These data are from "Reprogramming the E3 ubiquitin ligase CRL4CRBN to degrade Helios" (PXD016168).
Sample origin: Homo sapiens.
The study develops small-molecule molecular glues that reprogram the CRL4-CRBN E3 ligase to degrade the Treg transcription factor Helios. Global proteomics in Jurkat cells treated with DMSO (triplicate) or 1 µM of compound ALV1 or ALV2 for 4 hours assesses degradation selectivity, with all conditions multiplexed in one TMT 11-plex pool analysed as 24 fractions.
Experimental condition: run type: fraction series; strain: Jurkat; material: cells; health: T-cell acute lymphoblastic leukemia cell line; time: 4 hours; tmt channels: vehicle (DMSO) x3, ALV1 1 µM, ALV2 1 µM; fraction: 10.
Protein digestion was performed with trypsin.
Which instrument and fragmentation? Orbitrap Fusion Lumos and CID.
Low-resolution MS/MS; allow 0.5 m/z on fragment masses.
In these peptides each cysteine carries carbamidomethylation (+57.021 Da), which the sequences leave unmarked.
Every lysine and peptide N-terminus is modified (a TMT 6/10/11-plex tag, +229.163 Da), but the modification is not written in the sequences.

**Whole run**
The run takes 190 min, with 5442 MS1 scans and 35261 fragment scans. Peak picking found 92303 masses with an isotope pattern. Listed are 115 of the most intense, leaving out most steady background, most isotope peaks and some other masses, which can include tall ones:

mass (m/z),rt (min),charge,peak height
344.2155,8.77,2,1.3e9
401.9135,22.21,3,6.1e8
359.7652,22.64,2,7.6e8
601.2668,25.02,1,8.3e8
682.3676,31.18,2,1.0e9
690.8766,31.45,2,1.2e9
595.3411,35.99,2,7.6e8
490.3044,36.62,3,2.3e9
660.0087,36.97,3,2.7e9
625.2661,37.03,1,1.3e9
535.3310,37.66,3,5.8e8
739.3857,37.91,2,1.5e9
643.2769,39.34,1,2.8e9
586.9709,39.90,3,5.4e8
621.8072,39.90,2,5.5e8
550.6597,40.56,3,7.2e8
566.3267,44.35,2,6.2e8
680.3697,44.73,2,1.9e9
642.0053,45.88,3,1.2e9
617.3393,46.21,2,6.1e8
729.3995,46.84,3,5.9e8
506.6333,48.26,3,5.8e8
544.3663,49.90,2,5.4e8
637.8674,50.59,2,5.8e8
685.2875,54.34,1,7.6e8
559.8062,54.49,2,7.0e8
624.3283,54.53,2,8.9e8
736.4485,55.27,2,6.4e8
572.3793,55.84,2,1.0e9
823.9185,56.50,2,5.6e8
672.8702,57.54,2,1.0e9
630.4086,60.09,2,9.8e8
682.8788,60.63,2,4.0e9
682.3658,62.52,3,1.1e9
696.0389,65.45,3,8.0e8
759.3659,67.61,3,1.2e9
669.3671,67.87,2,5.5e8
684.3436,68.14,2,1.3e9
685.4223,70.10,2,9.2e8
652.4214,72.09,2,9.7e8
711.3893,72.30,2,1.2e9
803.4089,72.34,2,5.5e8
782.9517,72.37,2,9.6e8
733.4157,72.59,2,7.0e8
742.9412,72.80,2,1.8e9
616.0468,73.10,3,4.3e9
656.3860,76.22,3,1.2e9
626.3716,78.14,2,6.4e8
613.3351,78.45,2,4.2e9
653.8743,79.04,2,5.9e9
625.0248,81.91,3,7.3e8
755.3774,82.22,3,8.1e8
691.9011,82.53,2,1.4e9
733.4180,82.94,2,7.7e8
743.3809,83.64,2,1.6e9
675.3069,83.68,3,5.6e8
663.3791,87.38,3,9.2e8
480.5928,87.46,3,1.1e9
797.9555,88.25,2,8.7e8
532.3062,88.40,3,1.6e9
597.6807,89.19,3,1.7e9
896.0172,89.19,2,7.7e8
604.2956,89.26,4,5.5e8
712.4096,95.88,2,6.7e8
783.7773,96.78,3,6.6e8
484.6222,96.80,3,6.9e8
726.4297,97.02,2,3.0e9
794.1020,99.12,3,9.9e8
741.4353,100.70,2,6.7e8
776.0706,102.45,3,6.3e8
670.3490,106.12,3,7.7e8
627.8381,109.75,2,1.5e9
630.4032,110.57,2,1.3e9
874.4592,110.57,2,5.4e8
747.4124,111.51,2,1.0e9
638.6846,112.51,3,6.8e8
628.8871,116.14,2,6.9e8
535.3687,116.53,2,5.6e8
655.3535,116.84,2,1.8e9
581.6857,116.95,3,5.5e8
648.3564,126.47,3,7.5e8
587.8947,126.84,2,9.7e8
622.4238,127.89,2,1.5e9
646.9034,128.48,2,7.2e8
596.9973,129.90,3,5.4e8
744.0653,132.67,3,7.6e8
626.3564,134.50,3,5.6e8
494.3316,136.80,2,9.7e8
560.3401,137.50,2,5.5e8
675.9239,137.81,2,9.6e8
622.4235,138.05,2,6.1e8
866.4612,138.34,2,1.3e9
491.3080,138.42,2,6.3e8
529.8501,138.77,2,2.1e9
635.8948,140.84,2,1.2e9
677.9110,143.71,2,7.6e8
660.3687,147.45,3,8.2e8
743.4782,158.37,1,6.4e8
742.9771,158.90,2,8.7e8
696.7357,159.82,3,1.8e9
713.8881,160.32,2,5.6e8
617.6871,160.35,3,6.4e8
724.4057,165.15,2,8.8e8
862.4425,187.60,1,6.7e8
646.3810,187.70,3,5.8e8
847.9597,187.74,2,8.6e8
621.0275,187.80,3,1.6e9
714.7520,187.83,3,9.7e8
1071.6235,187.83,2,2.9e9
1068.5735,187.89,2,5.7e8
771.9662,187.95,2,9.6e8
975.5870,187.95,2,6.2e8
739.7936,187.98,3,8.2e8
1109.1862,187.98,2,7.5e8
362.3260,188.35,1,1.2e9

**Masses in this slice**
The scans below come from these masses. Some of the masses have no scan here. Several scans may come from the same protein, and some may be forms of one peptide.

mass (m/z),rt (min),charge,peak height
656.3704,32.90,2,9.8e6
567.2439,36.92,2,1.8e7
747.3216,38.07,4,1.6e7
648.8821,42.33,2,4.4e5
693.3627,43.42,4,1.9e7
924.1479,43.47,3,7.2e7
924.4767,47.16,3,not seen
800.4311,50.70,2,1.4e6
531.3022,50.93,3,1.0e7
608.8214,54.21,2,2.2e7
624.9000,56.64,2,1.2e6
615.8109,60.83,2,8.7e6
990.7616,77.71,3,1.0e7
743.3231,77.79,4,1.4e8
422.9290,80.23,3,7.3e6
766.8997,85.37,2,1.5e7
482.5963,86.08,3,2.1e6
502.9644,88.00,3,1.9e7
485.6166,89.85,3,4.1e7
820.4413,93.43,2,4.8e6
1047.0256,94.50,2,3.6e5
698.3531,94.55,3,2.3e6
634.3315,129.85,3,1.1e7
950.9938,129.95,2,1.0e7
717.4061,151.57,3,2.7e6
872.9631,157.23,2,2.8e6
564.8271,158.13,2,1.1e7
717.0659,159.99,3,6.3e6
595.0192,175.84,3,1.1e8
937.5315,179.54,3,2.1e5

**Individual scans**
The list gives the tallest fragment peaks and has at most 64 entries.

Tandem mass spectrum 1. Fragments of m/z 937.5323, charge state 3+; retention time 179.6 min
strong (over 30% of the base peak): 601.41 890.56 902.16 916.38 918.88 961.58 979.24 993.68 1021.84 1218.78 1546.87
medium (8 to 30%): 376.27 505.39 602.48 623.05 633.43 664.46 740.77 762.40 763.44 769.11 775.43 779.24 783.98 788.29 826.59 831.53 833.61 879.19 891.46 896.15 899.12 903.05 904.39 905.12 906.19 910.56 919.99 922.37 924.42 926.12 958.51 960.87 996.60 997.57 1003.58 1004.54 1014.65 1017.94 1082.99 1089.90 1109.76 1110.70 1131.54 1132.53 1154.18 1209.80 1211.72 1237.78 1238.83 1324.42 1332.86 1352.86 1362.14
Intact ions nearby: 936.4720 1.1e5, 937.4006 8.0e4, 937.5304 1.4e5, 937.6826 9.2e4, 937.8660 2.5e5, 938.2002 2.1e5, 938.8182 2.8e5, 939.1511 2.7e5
Leading candidate: VQQLQGLLQNQSLQLQEQEK (99%)
Fragment ions: 376.27: y1; 505.39: y2; 623.05: y8^2+; 633.43: y3; 740.77: b11^2+; 762.40: y4; 763.44: y4 isotope; 783.98: b12^2+; 826.59: b5; 831.53: b13-H2O^2+; 890.56: y5; 891.46: y5 isotope; 996.60: b7; 997.57: b7 isotope; 1003.58: y6; 1004.54: y6 isotope; 1089.90: b17^2+; 1109.76: b8; 1110.70: b8 isotope; 1131.54: y7; 1237.78: b9; 1238.83: b9 isotope

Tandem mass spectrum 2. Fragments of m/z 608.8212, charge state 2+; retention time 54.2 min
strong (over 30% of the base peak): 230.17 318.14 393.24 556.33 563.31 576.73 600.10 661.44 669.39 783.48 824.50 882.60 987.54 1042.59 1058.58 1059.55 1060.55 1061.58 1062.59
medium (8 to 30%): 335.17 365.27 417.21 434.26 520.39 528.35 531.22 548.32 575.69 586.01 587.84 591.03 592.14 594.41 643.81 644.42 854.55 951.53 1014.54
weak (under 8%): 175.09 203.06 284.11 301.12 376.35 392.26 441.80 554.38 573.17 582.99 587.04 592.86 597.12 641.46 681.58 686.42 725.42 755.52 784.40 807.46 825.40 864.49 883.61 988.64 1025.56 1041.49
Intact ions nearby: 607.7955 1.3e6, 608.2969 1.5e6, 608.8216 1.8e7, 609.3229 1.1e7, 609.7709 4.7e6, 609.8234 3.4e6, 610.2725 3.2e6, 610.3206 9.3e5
Leading candidate: YYINVCR (99%)
Fragment ions: 175.09: y1; 318.14: y2-NH3; 335.17: y2; 365.27: a1; 393.24: b1; 417.21: y3-NH3; 434.26: y3; 528.35: a2; 531.22: y4-NH3; 548.32: y4; 556.33: b2; 600.10: prec-H2O^2+; 641.46: a3; 644.42: y5-NH3; 661.44: y5; 669.39: b3; 755.52: a4; 783.48: b4; 784.40: b4 isotope; 807.46: y6-NH3; 824.50: y6; 825.40: y6 isotope; 854.55: a5; 864.49: b5-H2O; 882.60: b5; 883.61: b5 isotope; 1014.54: a6; 1025.56: b6-NH3; 1042.59: b6

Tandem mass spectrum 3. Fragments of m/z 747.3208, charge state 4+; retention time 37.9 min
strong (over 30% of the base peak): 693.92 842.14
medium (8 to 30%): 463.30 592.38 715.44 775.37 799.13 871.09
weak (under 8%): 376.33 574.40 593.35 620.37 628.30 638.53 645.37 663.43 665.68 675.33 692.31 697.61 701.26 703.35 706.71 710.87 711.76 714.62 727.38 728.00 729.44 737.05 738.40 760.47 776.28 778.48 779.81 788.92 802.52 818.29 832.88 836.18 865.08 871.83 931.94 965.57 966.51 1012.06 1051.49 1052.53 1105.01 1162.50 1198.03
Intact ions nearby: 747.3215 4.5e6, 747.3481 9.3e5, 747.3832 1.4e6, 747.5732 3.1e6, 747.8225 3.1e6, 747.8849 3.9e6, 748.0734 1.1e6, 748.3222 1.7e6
Leading candidate: QHMENEM(ox)AHYACDCWDAESK (50%) / QHM(ox)ENEMAHYACDCWDAESK (40%)
The doubt is over which residue is modified.
Fragment ions, taking the likeliest candidate: 376.33: y1; 463.30: y2; 592.38: y3; 593.35: y3 isotope; 620.37: y8^2+; 663.43: y4; 706.71: y15^3+; 738.40: b4-NH3; 775.37: b16^3+; 778.48: y5; 799.13: b17^3+; 842.14: b18^3+; 871.09: b19^3+ or y19-H2O^3+; 931.94: b13^2+; 1012.06: b14^2+; 1105.01: b15^2+; 1162.50: b16^2+

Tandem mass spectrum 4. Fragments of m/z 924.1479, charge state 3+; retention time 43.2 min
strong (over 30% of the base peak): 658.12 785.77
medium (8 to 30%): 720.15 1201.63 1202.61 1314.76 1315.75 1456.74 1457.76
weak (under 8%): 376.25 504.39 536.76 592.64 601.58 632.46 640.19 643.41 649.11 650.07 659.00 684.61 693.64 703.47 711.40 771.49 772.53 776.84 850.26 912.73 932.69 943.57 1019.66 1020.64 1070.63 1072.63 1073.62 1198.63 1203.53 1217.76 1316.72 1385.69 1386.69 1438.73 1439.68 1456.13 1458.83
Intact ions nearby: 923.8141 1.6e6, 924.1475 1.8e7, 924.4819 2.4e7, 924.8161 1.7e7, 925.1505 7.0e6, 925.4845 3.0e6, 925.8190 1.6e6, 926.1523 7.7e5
Leading candidate: ATQLQGDEEPSAPPTSTQAQQK (99%)
Fragment ions: 504.39: y2; 632.46: y3; 643.41: b4; 658.12: y10^2+; 703.47: y4; 720.15: b12-H2O^2+; 771.49: b5; 772.53: b5 isotope; 785.77: y13^2+; 850.26: y14^2+; 943.57: b7; 1072.63: b8; 1073.62: b8 isotope; 1201.63: b9; 1202.61: b9 isotope; 1314.76: y10; 1315.75: y10 isotope; 1456.74: b12; 1457.76: b12 isotope

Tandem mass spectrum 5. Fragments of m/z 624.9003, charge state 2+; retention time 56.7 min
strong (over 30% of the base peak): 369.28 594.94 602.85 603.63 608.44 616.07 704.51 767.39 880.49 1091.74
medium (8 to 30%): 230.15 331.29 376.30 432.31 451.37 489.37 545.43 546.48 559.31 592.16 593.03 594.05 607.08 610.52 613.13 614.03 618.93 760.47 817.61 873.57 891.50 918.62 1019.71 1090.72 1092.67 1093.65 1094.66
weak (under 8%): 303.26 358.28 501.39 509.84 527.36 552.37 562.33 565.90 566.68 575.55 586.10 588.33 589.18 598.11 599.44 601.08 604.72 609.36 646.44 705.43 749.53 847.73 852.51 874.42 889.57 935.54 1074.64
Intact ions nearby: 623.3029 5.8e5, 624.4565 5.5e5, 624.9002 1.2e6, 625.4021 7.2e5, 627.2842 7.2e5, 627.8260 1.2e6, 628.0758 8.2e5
Leading candidate: TTITNLK (99%)
Fragment ions: 303.26: a1; 331.29: b1; 358.28: y1-H2O; 376.30: y1; 432.31: b2; 489.37: y2; 527.36: b3-H2O; 545.43: b3; 546.48: b3 isotope; 616.07: prec-H2O^2+; 646.44: b4; 704.51: y4; 705.43: y4 isotope; 760.47: b5; 817.61: y5; 873.57: b6; 874.42: b6 isotope; 918.62: y6

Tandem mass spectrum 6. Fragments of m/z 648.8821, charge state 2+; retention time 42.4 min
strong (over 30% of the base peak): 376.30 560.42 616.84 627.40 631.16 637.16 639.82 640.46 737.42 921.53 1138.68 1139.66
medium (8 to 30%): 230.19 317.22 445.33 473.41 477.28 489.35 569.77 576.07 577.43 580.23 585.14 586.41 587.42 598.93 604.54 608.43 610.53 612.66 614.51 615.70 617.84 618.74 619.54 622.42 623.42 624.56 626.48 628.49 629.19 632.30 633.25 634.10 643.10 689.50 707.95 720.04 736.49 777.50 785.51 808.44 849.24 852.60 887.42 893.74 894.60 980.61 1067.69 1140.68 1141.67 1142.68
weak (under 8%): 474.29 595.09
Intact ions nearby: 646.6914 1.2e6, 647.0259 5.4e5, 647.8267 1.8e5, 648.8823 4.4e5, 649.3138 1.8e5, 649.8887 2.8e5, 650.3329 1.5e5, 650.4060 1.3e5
Leading candidate: SQYEALK (99%)
Fragment ions: 317.22: b1; 376.30: y1; 445.33: b2; 489.35: y2; 560.42: y3; 608.43: b3; 639.82: prec-H2O^2+; 689.50: y4; 737.42: b4; 808.44: b5; 852.60: y5; 921.53: b6; 980.61: y6

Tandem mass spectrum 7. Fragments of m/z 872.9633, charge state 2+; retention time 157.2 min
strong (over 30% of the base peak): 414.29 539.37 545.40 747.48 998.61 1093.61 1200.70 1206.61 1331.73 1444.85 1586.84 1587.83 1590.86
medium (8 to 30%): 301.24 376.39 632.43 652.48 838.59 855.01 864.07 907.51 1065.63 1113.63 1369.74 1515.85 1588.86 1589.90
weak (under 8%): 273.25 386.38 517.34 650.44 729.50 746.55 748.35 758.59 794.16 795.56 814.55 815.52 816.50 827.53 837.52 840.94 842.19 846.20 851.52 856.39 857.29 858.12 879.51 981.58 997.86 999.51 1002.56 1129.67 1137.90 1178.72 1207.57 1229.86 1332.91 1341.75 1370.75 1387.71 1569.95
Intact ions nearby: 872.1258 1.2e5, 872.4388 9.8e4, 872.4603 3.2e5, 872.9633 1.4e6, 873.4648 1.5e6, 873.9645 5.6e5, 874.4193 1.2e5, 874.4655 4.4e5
Leading candidate: ALMSDCWIYK (99%)
Fragment ions: 273.25: a1; 301.24: b1; 376.39: y1; 386.38: a2; 414.29: b2; 517.34: a3; 539.37: y2; 545.40: b3; 632.43: b4; 652.48: y3; 729.50: b5-H2O; 747.48: b5; 748.35: b5 isotope; 838.59: y4; 864.07: prec-H2O^2+; 879.51: a6; 907.51: b6; 981.58: y5-NH3; 998.61: y5; 999.51: y5 isotope; 1065.63: a7; 1093.61: b7; 1113.63: y6; 1178.72: a8; 1200.70: y7; 1206.61: b8; 1207.57: b8 isotope; 1331.73: y8; 1332.91: y8 isotope; 1341.75: a9; 1369.74: b9; 1370.75: b9 isotope; 1444.85: y9

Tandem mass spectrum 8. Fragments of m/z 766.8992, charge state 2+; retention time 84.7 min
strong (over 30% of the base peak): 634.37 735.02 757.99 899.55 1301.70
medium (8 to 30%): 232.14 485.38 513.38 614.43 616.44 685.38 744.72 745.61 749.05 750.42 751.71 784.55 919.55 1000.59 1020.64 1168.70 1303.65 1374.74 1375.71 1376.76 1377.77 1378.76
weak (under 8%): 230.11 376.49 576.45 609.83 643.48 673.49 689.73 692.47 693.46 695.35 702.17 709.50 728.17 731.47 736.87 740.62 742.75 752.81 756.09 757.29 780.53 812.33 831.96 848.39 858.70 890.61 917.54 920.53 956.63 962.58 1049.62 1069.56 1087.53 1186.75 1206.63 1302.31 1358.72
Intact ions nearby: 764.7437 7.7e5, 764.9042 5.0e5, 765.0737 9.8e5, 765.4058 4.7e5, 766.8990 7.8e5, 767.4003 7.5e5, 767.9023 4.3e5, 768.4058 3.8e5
Leading candidate: PWTAVDTSVDGR (99%)
Fragment ions: 232.14: y2; 485.38: a2; 513.38: b2; 614.43: b3; 616.44: y6-H2O; 634.37: y6; 685.38: b4; 731.47: y7-H2O; 757.99: prec-H2O^2+; 784.55: b5; 848.39: y8; 899.55: b6; 919.55: y9; 920.53: y9 isotope; 1000.59: b7; 1020.64: y10; 1069.56: b8-H2O; 1087.53: b8; 1168.70: b9-H2O; 1186.75: b9; 1206.63: y11; 1301.70: b10; 1358.72: b11

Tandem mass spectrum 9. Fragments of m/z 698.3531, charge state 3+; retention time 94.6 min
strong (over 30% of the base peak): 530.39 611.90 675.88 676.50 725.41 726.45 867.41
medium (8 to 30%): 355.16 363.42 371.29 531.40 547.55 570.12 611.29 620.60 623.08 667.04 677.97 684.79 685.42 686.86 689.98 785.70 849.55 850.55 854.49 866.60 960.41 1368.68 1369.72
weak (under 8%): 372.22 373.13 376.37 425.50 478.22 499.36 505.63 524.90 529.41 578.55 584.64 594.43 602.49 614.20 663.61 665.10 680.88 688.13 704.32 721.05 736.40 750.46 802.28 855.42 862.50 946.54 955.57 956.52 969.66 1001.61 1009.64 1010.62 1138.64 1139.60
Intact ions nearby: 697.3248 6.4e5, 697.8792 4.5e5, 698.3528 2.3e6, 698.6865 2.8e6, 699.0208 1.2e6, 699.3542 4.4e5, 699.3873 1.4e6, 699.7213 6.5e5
Leading candidate: LEYTICETEPEQPVR (99%)
Fragment ions: 363.42: y6^2+; 371.29: y3; 372.22: y3 isotope; 478.22: y8^2+; 499.36: y4; 570.12: b7^2+; 611.29: y5-NH3 or b8-H2O^2+; 620.60: b8^2+; 623.08: y10^2+; 675.88: b9-H2O^2+; 684.79: b9^2+; 725.41: y6; 726.45: y6 isotope; 736.40: b4; 849.55: b5; 854.49: y7; 855.42: y7 isotope; 955.57: y8; 956.52: y8 isotope; 960.41: b14^2+; 1009.64: b6; 1138.64: b7; 1368.68: b9

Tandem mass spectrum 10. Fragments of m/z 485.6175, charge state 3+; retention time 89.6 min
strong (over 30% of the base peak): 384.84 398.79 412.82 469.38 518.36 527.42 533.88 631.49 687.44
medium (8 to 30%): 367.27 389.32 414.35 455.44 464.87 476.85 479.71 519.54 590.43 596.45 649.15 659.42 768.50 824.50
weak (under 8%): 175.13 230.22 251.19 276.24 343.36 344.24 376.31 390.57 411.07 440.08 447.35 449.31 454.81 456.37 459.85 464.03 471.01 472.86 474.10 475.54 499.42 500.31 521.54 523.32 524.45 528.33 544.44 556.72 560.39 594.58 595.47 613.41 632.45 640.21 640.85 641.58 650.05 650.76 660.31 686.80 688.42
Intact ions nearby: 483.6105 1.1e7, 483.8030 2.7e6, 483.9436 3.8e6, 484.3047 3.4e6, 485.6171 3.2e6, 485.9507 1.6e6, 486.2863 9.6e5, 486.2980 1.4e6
Leading candidate: LALCHLELTR (99%)
Fragment ions: 175.13: y1; 276.24: y2; 343.36: b1; 384.84: y6^2+; 389.32: y3; 412.82: b5^2+; 414.35: b2; 464.87: y7^2+; 469.38: b6^2+; 479.71: prec-H2O^3+; 499.42: a3; 500.31: y4-H2O; 518.36: y4; 519.54: y4 isotope; 527.42: b3; 528.33: b3 isotope; 533.88: b7^2+; 590.43: b8^2+; 631.49: y5; 632.45: y5 isotope; 659.42: a4; 687.44: b4; 688.42: b4 isotope; 768.50: y6; 824.50: b5

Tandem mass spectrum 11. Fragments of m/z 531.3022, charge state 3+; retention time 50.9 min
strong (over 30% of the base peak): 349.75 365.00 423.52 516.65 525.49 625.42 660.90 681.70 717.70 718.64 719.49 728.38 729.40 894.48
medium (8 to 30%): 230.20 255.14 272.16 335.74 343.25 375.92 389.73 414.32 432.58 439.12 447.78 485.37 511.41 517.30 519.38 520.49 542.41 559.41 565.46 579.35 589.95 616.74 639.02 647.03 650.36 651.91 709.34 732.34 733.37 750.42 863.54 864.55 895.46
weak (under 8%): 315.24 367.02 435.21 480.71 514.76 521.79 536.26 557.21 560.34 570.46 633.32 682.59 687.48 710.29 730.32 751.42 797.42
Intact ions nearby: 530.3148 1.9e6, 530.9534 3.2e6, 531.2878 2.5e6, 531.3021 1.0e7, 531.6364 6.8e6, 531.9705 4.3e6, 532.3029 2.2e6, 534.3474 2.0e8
Leading candidate: LAAGRPFNTYPR (99%)
Fragment ions: 255.14: y2-NH3; 272.16: y2; 315.24: a1; 343.25: b1; 349.75: b5^2+; 414.32: b2; 435.21: y3; 447.78: y7^2+; 485.37: b3; 525.49: prec-H2O^3+; 536.26: y4; 542.41: b4; 570.46: b9-H2O^2+; 579.35: b9^2+; 589.95: y10^2+; 625.42: y11^2+; 633.32: y5-NH3; 650.36: y5; 651.91: b10-H2O^2+; 660.90: b10^2+; 709.34: b11^2+; 797.42: y6; 894.48: y7; 895.46: y7 isotope

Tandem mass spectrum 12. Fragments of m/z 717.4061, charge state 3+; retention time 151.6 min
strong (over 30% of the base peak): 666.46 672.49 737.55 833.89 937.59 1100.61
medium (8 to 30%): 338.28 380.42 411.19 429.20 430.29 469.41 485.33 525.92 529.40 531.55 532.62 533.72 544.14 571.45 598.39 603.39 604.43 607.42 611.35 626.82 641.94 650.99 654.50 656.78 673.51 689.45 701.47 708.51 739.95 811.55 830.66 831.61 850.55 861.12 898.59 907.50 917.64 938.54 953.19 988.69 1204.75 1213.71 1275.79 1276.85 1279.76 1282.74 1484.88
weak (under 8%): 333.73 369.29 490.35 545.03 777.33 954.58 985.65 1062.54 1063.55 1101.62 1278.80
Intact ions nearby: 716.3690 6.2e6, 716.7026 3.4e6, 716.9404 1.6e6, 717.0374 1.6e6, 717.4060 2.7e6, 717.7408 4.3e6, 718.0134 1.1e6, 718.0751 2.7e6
Leading candidate: EVLTPESDISIAHVLAAR (99%)
Fragment ions: 333.73: y6^2+; 369.29: y7^2+; 430.29: y4; 469.41: y9^2+; 525.92: y10^2+; 529.40: y5; 571.45: b3; 598.39: b9-H2O^2+ or y17^3+; 607.42: b9^2+; 626.82: y12^2+; 641.94: b10-H2O^2+; 650.99: b10^2+; 654.50: b4-H2O; 666.46: y6; 672.49: b4; 673.51: b4 isotope; 737.55: y7; 739.95: y14^2+; 811.55: b13^2+; 850.55: y8; 861.12: b14^2+; 898.59: b6; 917.64: b15^2+; 937.59: y9; 938.54: y9 isotope; 953.19: b16^2+; 985.65: b7; 988.69: b17^2+; 1100.61: b8; 1101.62: b8 isotope; 1213.71: b9; 1282.74: b10-H2O; 1484.88: b12

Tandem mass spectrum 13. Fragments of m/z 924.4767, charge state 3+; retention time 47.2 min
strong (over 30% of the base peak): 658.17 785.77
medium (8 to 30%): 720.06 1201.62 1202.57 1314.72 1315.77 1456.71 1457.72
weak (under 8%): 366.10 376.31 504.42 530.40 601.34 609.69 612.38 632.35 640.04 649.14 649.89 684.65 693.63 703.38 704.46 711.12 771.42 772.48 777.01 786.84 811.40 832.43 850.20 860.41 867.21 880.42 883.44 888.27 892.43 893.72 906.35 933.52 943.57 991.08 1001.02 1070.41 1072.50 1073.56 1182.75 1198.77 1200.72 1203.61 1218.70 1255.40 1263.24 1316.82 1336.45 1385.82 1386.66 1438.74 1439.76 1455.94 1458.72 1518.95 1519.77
Against scan 4, this peptide measures about 0.99 Da heavier. Shared peaks include scan 4's b5, b8, b12, y3, y10^2+ and y13^2+.
Leading candidate: ATQLQGDEEPSAPPTSTQ(deam)AQQK (90%) / ATQLQGDEEPSAPPTSTQAQ(deam)QK (5%)
The doubt is over which residue is modified.
Fragment ions, taking the likeliest candidate: 632.35: y3; 658.17: y10^2+; 720.06: b12-H2O^2+; 771.42: b5; 777.01: y13-H2O^2+; 785.77: y13^2+; 1001.02: y17^2+; 1070.41: b19^2+; 1072.50: b8; 1073.56: b8 isotope; 1201.62: b9 or y9-NH3; 1315.77: y10; 1316.82: y10 isotope; 1386.66: y11; 1456.71: b12; 1457.72: b12 isotope

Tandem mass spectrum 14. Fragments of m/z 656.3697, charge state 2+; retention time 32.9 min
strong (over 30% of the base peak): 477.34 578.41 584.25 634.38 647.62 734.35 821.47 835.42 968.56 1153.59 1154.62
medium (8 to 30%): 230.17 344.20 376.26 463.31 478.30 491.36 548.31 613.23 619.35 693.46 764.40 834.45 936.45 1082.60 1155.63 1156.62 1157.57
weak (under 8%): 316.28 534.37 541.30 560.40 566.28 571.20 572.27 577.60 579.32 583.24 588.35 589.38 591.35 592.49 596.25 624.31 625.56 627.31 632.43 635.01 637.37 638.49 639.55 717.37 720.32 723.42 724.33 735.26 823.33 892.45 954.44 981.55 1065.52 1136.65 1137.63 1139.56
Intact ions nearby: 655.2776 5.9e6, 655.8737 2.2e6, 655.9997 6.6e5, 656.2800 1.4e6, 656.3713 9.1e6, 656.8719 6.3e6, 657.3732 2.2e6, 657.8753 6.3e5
Leading candidate: NFGADTTK (99%)
Fragment ions: 316.28: a1; 344.20: b1; 376.26: y1; 463.31: a2; 477.34: y2; 478.30: y2 isotope; 491.36: b2; 548.31: b3; 560.40: y3-H2O; 578.41: y3; 579.32: y3 isotope; 591.35: a4; 619.35: b4; 647.62: prec-H2O^2+; 693.46: y4; 717.37: b5-NH3; 734.35: b5; 735.26: b5 isotope; 764.40: y5; 821.47: y6; 835.42: b6; 936.45: b7; 968.56: y7

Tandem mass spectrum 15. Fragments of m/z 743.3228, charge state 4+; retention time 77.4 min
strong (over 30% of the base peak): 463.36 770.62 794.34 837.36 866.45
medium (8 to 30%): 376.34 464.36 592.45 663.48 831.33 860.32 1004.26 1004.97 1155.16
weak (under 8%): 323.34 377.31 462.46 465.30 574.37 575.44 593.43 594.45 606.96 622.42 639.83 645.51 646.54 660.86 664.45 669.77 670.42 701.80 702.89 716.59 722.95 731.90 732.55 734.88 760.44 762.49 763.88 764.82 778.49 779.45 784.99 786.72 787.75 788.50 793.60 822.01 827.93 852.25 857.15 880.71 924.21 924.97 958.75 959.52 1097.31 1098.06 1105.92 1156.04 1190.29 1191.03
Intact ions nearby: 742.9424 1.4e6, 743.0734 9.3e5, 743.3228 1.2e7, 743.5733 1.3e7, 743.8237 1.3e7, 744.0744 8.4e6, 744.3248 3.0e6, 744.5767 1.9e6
Leading candidate: QHMENEMAHYACDCWDAESK (99%)
Fragment ions: 376.34: y1; 377.31: y1 isotope; 463.36: y2; 464.36: y2 isotope; 574.37: y3-H2O; 575.44: y3-H2O isotope; 592.45: y3; 593.43: y3 isotope; 645.51: y4-H2O; 663.48: y4; 664.45: y4 isotope; 760.44: y5-H2O; 778.49: y5; 779.45: y5 isotope; 866.45: b12^2+; 1004.26: b14^2+

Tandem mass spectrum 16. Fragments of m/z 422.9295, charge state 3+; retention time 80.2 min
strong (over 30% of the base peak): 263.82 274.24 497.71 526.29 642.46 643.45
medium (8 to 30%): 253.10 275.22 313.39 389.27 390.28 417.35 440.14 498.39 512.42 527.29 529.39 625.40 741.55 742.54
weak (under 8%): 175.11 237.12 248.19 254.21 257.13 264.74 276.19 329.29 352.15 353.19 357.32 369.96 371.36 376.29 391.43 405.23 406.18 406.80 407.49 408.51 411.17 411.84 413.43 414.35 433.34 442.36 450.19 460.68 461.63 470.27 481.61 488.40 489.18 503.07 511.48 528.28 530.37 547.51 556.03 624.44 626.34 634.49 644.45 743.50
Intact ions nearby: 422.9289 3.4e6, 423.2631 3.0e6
Leading candidate: VLSLVHDVR (99%)
Fragment ions: 175.11: y1; 263.82: y4^2+; 274.24: y2; 313.39: y5^2+; 369.96: y6^2+; 389.27: y3; 413.43: y7^2+; 414.35: a2; 417.35: prec-H2O^3+; 440.14: b6^2+; 442.36: b2; 497.71: b7^2+; 511.48: b3-H2O; 526.29: y4; 529.39: b3; 624.44: b4-H2O; 625.40: y5; 642.46: b4; 741.55: b5

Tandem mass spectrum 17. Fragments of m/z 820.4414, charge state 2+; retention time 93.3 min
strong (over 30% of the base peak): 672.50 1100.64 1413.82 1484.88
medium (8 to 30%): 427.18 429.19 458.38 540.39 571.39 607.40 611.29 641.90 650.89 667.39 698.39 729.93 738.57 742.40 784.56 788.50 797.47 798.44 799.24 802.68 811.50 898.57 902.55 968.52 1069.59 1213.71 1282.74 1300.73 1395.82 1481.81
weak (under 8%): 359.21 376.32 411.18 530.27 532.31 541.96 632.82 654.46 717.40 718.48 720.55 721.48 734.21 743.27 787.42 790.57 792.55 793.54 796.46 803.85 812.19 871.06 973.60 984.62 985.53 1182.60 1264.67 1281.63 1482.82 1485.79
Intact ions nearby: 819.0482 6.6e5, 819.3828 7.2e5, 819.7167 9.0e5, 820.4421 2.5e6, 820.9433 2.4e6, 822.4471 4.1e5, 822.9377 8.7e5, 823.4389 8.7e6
Relative to scan 12, this peptide measures about 510.33 Da lighter. The peaks in common include that scan's b3, b4, b6, b7, b8, b9 and b12.
Leading candidate: EVLTPESDISIAH (99%)
Fragment ions: 359.21: b1; 427.18: y4 or y8-H2O^2+; 458.38: b2; 540.39: y5; 571.39: b3; 654.46: b4-H2O; 672.50: b4; 742.40: y7; 743.27: y7 isotope; 811.50: prec-H2O^2+; 898.57: b6; 968.52: y9; 985.53: b7; 1069.59: y10; 1100.64: b8; 1182.60: y11; 1213.71: b9; 1281.63: y12; 1282.74: b10-H2O; 1300.73: b10; 1395.82: b11-H2O; 1413.82: b11; 1484.88: b12; 1485.79: b12 isotope

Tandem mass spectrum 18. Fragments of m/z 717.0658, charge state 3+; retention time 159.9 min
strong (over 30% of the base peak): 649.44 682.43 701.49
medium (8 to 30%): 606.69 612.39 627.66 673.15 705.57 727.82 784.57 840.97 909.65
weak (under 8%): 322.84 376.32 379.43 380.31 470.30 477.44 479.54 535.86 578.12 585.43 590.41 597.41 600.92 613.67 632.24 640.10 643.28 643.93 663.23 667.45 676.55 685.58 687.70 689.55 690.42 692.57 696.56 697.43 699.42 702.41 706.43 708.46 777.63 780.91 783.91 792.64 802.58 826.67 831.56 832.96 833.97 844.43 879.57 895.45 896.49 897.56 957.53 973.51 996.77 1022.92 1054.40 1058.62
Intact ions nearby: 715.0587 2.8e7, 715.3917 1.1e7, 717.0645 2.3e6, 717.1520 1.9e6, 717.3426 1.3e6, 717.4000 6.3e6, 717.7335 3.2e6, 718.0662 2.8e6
Leading candidate: REEIPVSNVAELLHQVS (99%)
Fragment ions: 470.30: y4; 606.69: b14^3+; 627.66: b9^2+; 649.44: b15^3+; 682.43: b16^3+; 727.82: b11^2+; 783.91: b12^2+; 840.97: b13^2+; 896.49: y8; 897.56: y8 isotope

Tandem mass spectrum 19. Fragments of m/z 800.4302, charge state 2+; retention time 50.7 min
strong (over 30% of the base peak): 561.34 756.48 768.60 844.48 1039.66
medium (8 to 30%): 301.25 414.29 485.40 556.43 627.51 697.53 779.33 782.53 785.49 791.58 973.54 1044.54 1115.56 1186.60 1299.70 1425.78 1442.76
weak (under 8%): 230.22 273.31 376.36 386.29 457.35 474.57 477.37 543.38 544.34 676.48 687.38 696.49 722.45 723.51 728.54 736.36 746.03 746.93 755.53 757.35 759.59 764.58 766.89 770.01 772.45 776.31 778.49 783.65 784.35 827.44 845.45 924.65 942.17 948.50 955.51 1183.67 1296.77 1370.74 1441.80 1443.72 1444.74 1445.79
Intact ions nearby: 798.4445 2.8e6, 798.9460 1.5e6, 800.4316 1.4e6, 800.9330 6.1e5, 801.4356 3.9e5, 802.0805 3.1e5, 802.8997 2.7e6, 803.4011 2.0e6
Leading candidate: ALAAAEPADSGLER (99%)
Fragment ions: 273.31: a1; 301.25: b1; 386.29: a2; 414.29: b2; 485.40: b3; 543.38: y5-H2O; 544.34: y5-NH3; 556.43: b4; 561.34: y5; 627.51: b5; 676.48: y6; 728.54: a6; 756.48: b6; 757.35: b6 isotope; 791.58: prec-H2O^2+; 827.44: y8-NH3; 844.48: y8; 845.45: y8 isotope; 924.65: b8; 955.51: y9-H2O; 973.54: y9; 1039.66: b9; 1044.54: y10; 1115.56: y11; 1183.67: b11; 1186.60: y12; 1296.77: b12; 1299.70: y13; 1425.78: b13

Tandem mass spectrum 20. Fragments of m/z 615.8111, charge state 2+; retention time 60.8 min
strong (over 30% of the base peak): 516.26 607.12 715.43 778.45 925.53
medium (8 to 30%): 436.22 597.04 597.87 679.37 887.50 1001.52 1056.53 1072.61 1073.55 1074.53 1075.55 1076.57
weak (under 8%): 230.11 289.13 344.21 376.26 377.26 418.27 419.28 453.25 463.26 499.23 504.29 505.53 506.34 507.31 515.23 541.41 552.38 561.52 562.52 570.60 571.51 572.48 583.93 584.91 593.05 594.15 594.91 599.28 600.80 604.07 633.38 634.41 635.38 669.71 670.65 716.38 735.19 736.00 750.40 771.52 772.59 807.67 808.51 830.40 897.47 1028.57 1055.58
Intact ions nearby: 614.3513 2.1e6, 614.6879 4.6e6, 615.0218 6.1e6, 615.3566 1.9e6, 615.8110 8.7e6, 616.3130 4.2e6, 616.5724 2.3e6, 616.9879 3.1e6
Leading candidate: NGDYVFMR (99%)
Fragment ions: 289.13: y2-NH3; 344.21: b1; 436.22: y3-NH3; 453.25: y3; 499.23: b3-NH3; 516.26: b3; 552.38: y4; 607.12: prec-H2O^2+; 679.37: b4; 715.43: y5; 716.38: y5 isotope; 750.40: a5; 778.45: b5; 830.40: y6; 887.50: y7; 897.47: a6; 925.53: b6; 1028.57: a7; 1056.53: b7

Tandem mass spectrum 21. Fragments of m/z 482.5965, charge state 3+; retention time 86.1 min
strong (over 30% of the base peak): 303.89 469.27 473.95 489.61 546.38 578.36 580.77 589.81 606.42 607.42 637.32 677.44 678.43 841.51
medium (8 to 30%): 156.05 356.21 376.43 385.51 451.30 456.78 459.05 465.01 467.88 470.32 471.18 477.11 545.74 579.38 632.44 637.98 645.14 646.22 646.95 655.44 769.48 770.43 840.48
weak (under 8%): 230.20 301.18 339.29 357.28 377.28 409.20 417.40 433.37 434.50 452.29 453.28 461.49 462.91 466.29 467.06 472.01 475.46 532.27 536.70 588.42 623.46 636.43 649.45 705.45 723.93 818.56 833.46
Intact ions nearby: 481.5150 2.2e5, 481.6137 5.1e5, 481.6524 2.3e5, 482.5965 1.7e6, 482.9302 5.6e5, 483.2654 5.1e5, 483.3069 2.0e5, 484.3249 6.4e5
Leading candidate: FSNVYHLSIH (99%)
Fragment ions: 156.05: y1; 303.89: y5^2+; 356.21: y3; 376.43: y6-H2O^2+; 385.51: y6^2+; 451.30: y4-H2O; 469.27: y4; 489.61: b6^2+; 545.74: b7^2+; 578.36: b3; 589.81: b8^2+; 606.42: y5; 646.22: b9^2+; 649.45: a4; 677.44: b4; 769.48: y6; 840.48: b5

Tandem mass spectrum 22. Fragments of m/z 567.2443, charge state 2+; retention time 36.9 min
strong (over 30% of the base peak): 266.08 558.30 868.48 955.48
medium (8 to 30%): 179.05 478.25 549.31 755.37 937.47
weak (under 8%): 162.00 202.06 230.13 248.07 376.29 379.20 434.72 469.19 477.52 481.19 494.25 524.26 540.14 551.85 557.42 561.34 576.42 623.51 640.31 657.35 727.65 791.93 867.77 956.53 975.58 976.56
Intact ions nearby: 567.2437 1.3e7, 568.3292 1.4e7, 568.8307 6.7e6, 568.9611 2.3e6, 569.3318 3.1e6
Leading candidate: SCYDLSC (99%)
Fragment ions: 179.05: y1; 248.07: y2-H2O; 266.08: y2; 379.20: y3; 494.25: y4; 558.30: prec-H2O^2+; 640.31: b3; 755.37: b4; 868.48: b5; 937.47: b6-H2O; 955.48: b6; 956.53: b6 isotope

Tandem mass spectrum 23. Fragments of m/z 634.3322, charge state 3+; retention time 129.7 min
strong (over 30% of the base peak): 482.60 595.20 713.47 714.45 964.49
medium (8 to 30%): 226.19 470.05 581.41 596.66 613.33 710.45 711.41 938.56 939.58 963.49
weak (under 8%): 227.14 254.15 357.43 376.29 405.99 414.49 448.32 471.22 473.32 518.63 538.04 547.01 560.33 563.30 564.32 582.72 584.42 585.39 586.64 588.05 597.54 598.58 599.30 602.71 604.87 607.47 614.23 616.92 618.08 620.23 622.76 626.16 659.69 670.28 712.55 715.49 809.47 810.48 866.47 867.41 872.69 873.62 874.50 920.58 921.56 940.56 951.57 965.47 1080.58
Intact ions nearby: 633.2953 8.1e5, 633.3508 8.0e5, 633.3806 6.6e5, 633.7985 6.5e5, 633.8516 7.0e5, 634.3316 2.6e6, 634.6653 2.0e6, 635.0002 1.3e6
Leading candidate: PSGLEPQPGVFDCLR (99%)
Fragment ions: 448.32: y3; 470.05: b7^2+; 482.60: y8^2+; 563.30: y4; 564.32: y4 isotope; 584.42: b4; 585.39: b4 isotope; 595.20: y10^2+; 596.66: b10^2+; 710.45: y5; 713.47: b5; 714.45: b5 isotope; 866.47: y7; 938.56: b7; 963.49: y8

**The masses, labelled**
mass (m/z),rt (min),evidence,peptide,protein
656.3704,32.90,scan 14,NFGADTTK,PITHD1
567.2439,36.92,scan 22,SCYDLSC,GARS1
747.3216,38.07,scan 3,QHMENEM(ox)AHYACDCWDAESK (site uncertain),GARS1
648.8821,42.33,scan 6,SQYEALK,TRAF3IP3
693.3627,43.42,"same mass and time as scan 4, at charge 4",ATQLQGDEEPSAPPTSTQAQQK,DHX16
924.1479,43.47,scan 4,ATQLQGDEEPSAPPTSTQAQQK,DHX16
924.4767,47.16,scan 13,ATQLQGDEEPSAPPTSTQ(deam)AQQK (site uncertain),DHX16
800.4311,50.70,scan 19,ALAAAEPADSGLER,HGH1
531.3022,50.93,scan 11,LAAGRPFNTYPR,PAK4
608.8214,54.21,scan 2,YYINVCR,IGF2R
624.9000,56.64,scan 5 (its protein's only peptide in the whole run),TTITNLK,KIF16B (rests on one peptide)
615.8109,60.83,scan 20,NGDYVFMR,GID4
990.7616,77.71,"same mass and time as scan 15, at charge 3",QHMENEMAHYACDCWDAESK,GARS1
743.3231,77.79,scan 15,QHMENEMAHYACDCWDAESK,GARS1
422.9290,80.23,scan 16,VLSLVHDVR,ZAP70
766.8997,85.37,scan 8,PWTAVDTSVDGR,IGF2R
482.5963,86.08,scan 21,FSNVYHLSIH,PITHD1
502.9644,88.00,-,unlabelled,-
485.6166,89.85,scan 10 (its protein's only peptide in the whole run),LALCHLELTR,FCHO1 (rests on one peptide)
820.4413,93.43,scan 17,EVLTPESDISIAH,FAM98C
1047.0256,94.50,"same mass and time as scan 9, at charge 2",LEYTICETEPEQPVR,MGA
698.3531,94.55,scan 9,LEYTICETEPEQPVR,MGA
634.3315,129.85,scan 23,PSGLEPQPGVFDCLR,ZAP70
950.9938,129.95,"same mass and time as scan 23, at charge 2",PSGLEPQPGVFDCLR,ZAP70
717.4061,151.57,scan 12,EVLTPESDISIAHVLAAR,FAM98C
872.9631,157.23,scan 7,ALMSDCWIYK,ZAP70
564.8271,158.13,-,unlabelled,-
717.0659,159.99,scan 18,REEIPVSNVAELLHQVS,ZAP70
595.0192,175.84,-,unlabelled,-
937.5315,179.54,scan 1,VQQLQGLLQNQSLQLQEQEK,TRAF3IP3

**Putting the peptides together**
- Scans 1 and 6: 2 peptides of TRAF3-interacting JNK-activating modulator (TRAF3IP3, Q9Y228). These scans cover residues 320-326 and 413-432 of its 551 residues.
- Scans 2 and 8: 2 peptides of Cation-independent mannose-6-phosphate receptor (IGF2R, P11717). These scans cover residues 809-815 and 1105-1116 of its 2491 residues.
- Scans 3, 15 and 22: 2 peptides of Glycine--tRNA ligase (GARS1, P41250). These scans cover residues 431-450 and 465-471 of its 739 residues.
- Scans 7, 16, 18 and 23: 4 peptides of Tyrosine-protein kinase ZAP-70 (ZAP70, P43403). These scans cover residues 47-55, 105-119, 430-446 and 570-579 of its 619 residues.
- Scans 12 and 17: 2 peptides of Protein FAM98C (FAM98C, Q17RN3). These scans cover residues 265-282 of its 349 residues.
- Scans 14 and 21: 2 peptides of PITH domain-containing protein 1 (PITHD1, Q9GZP4). These scans cover residues 146-155 and 159-166 of its 211 residues.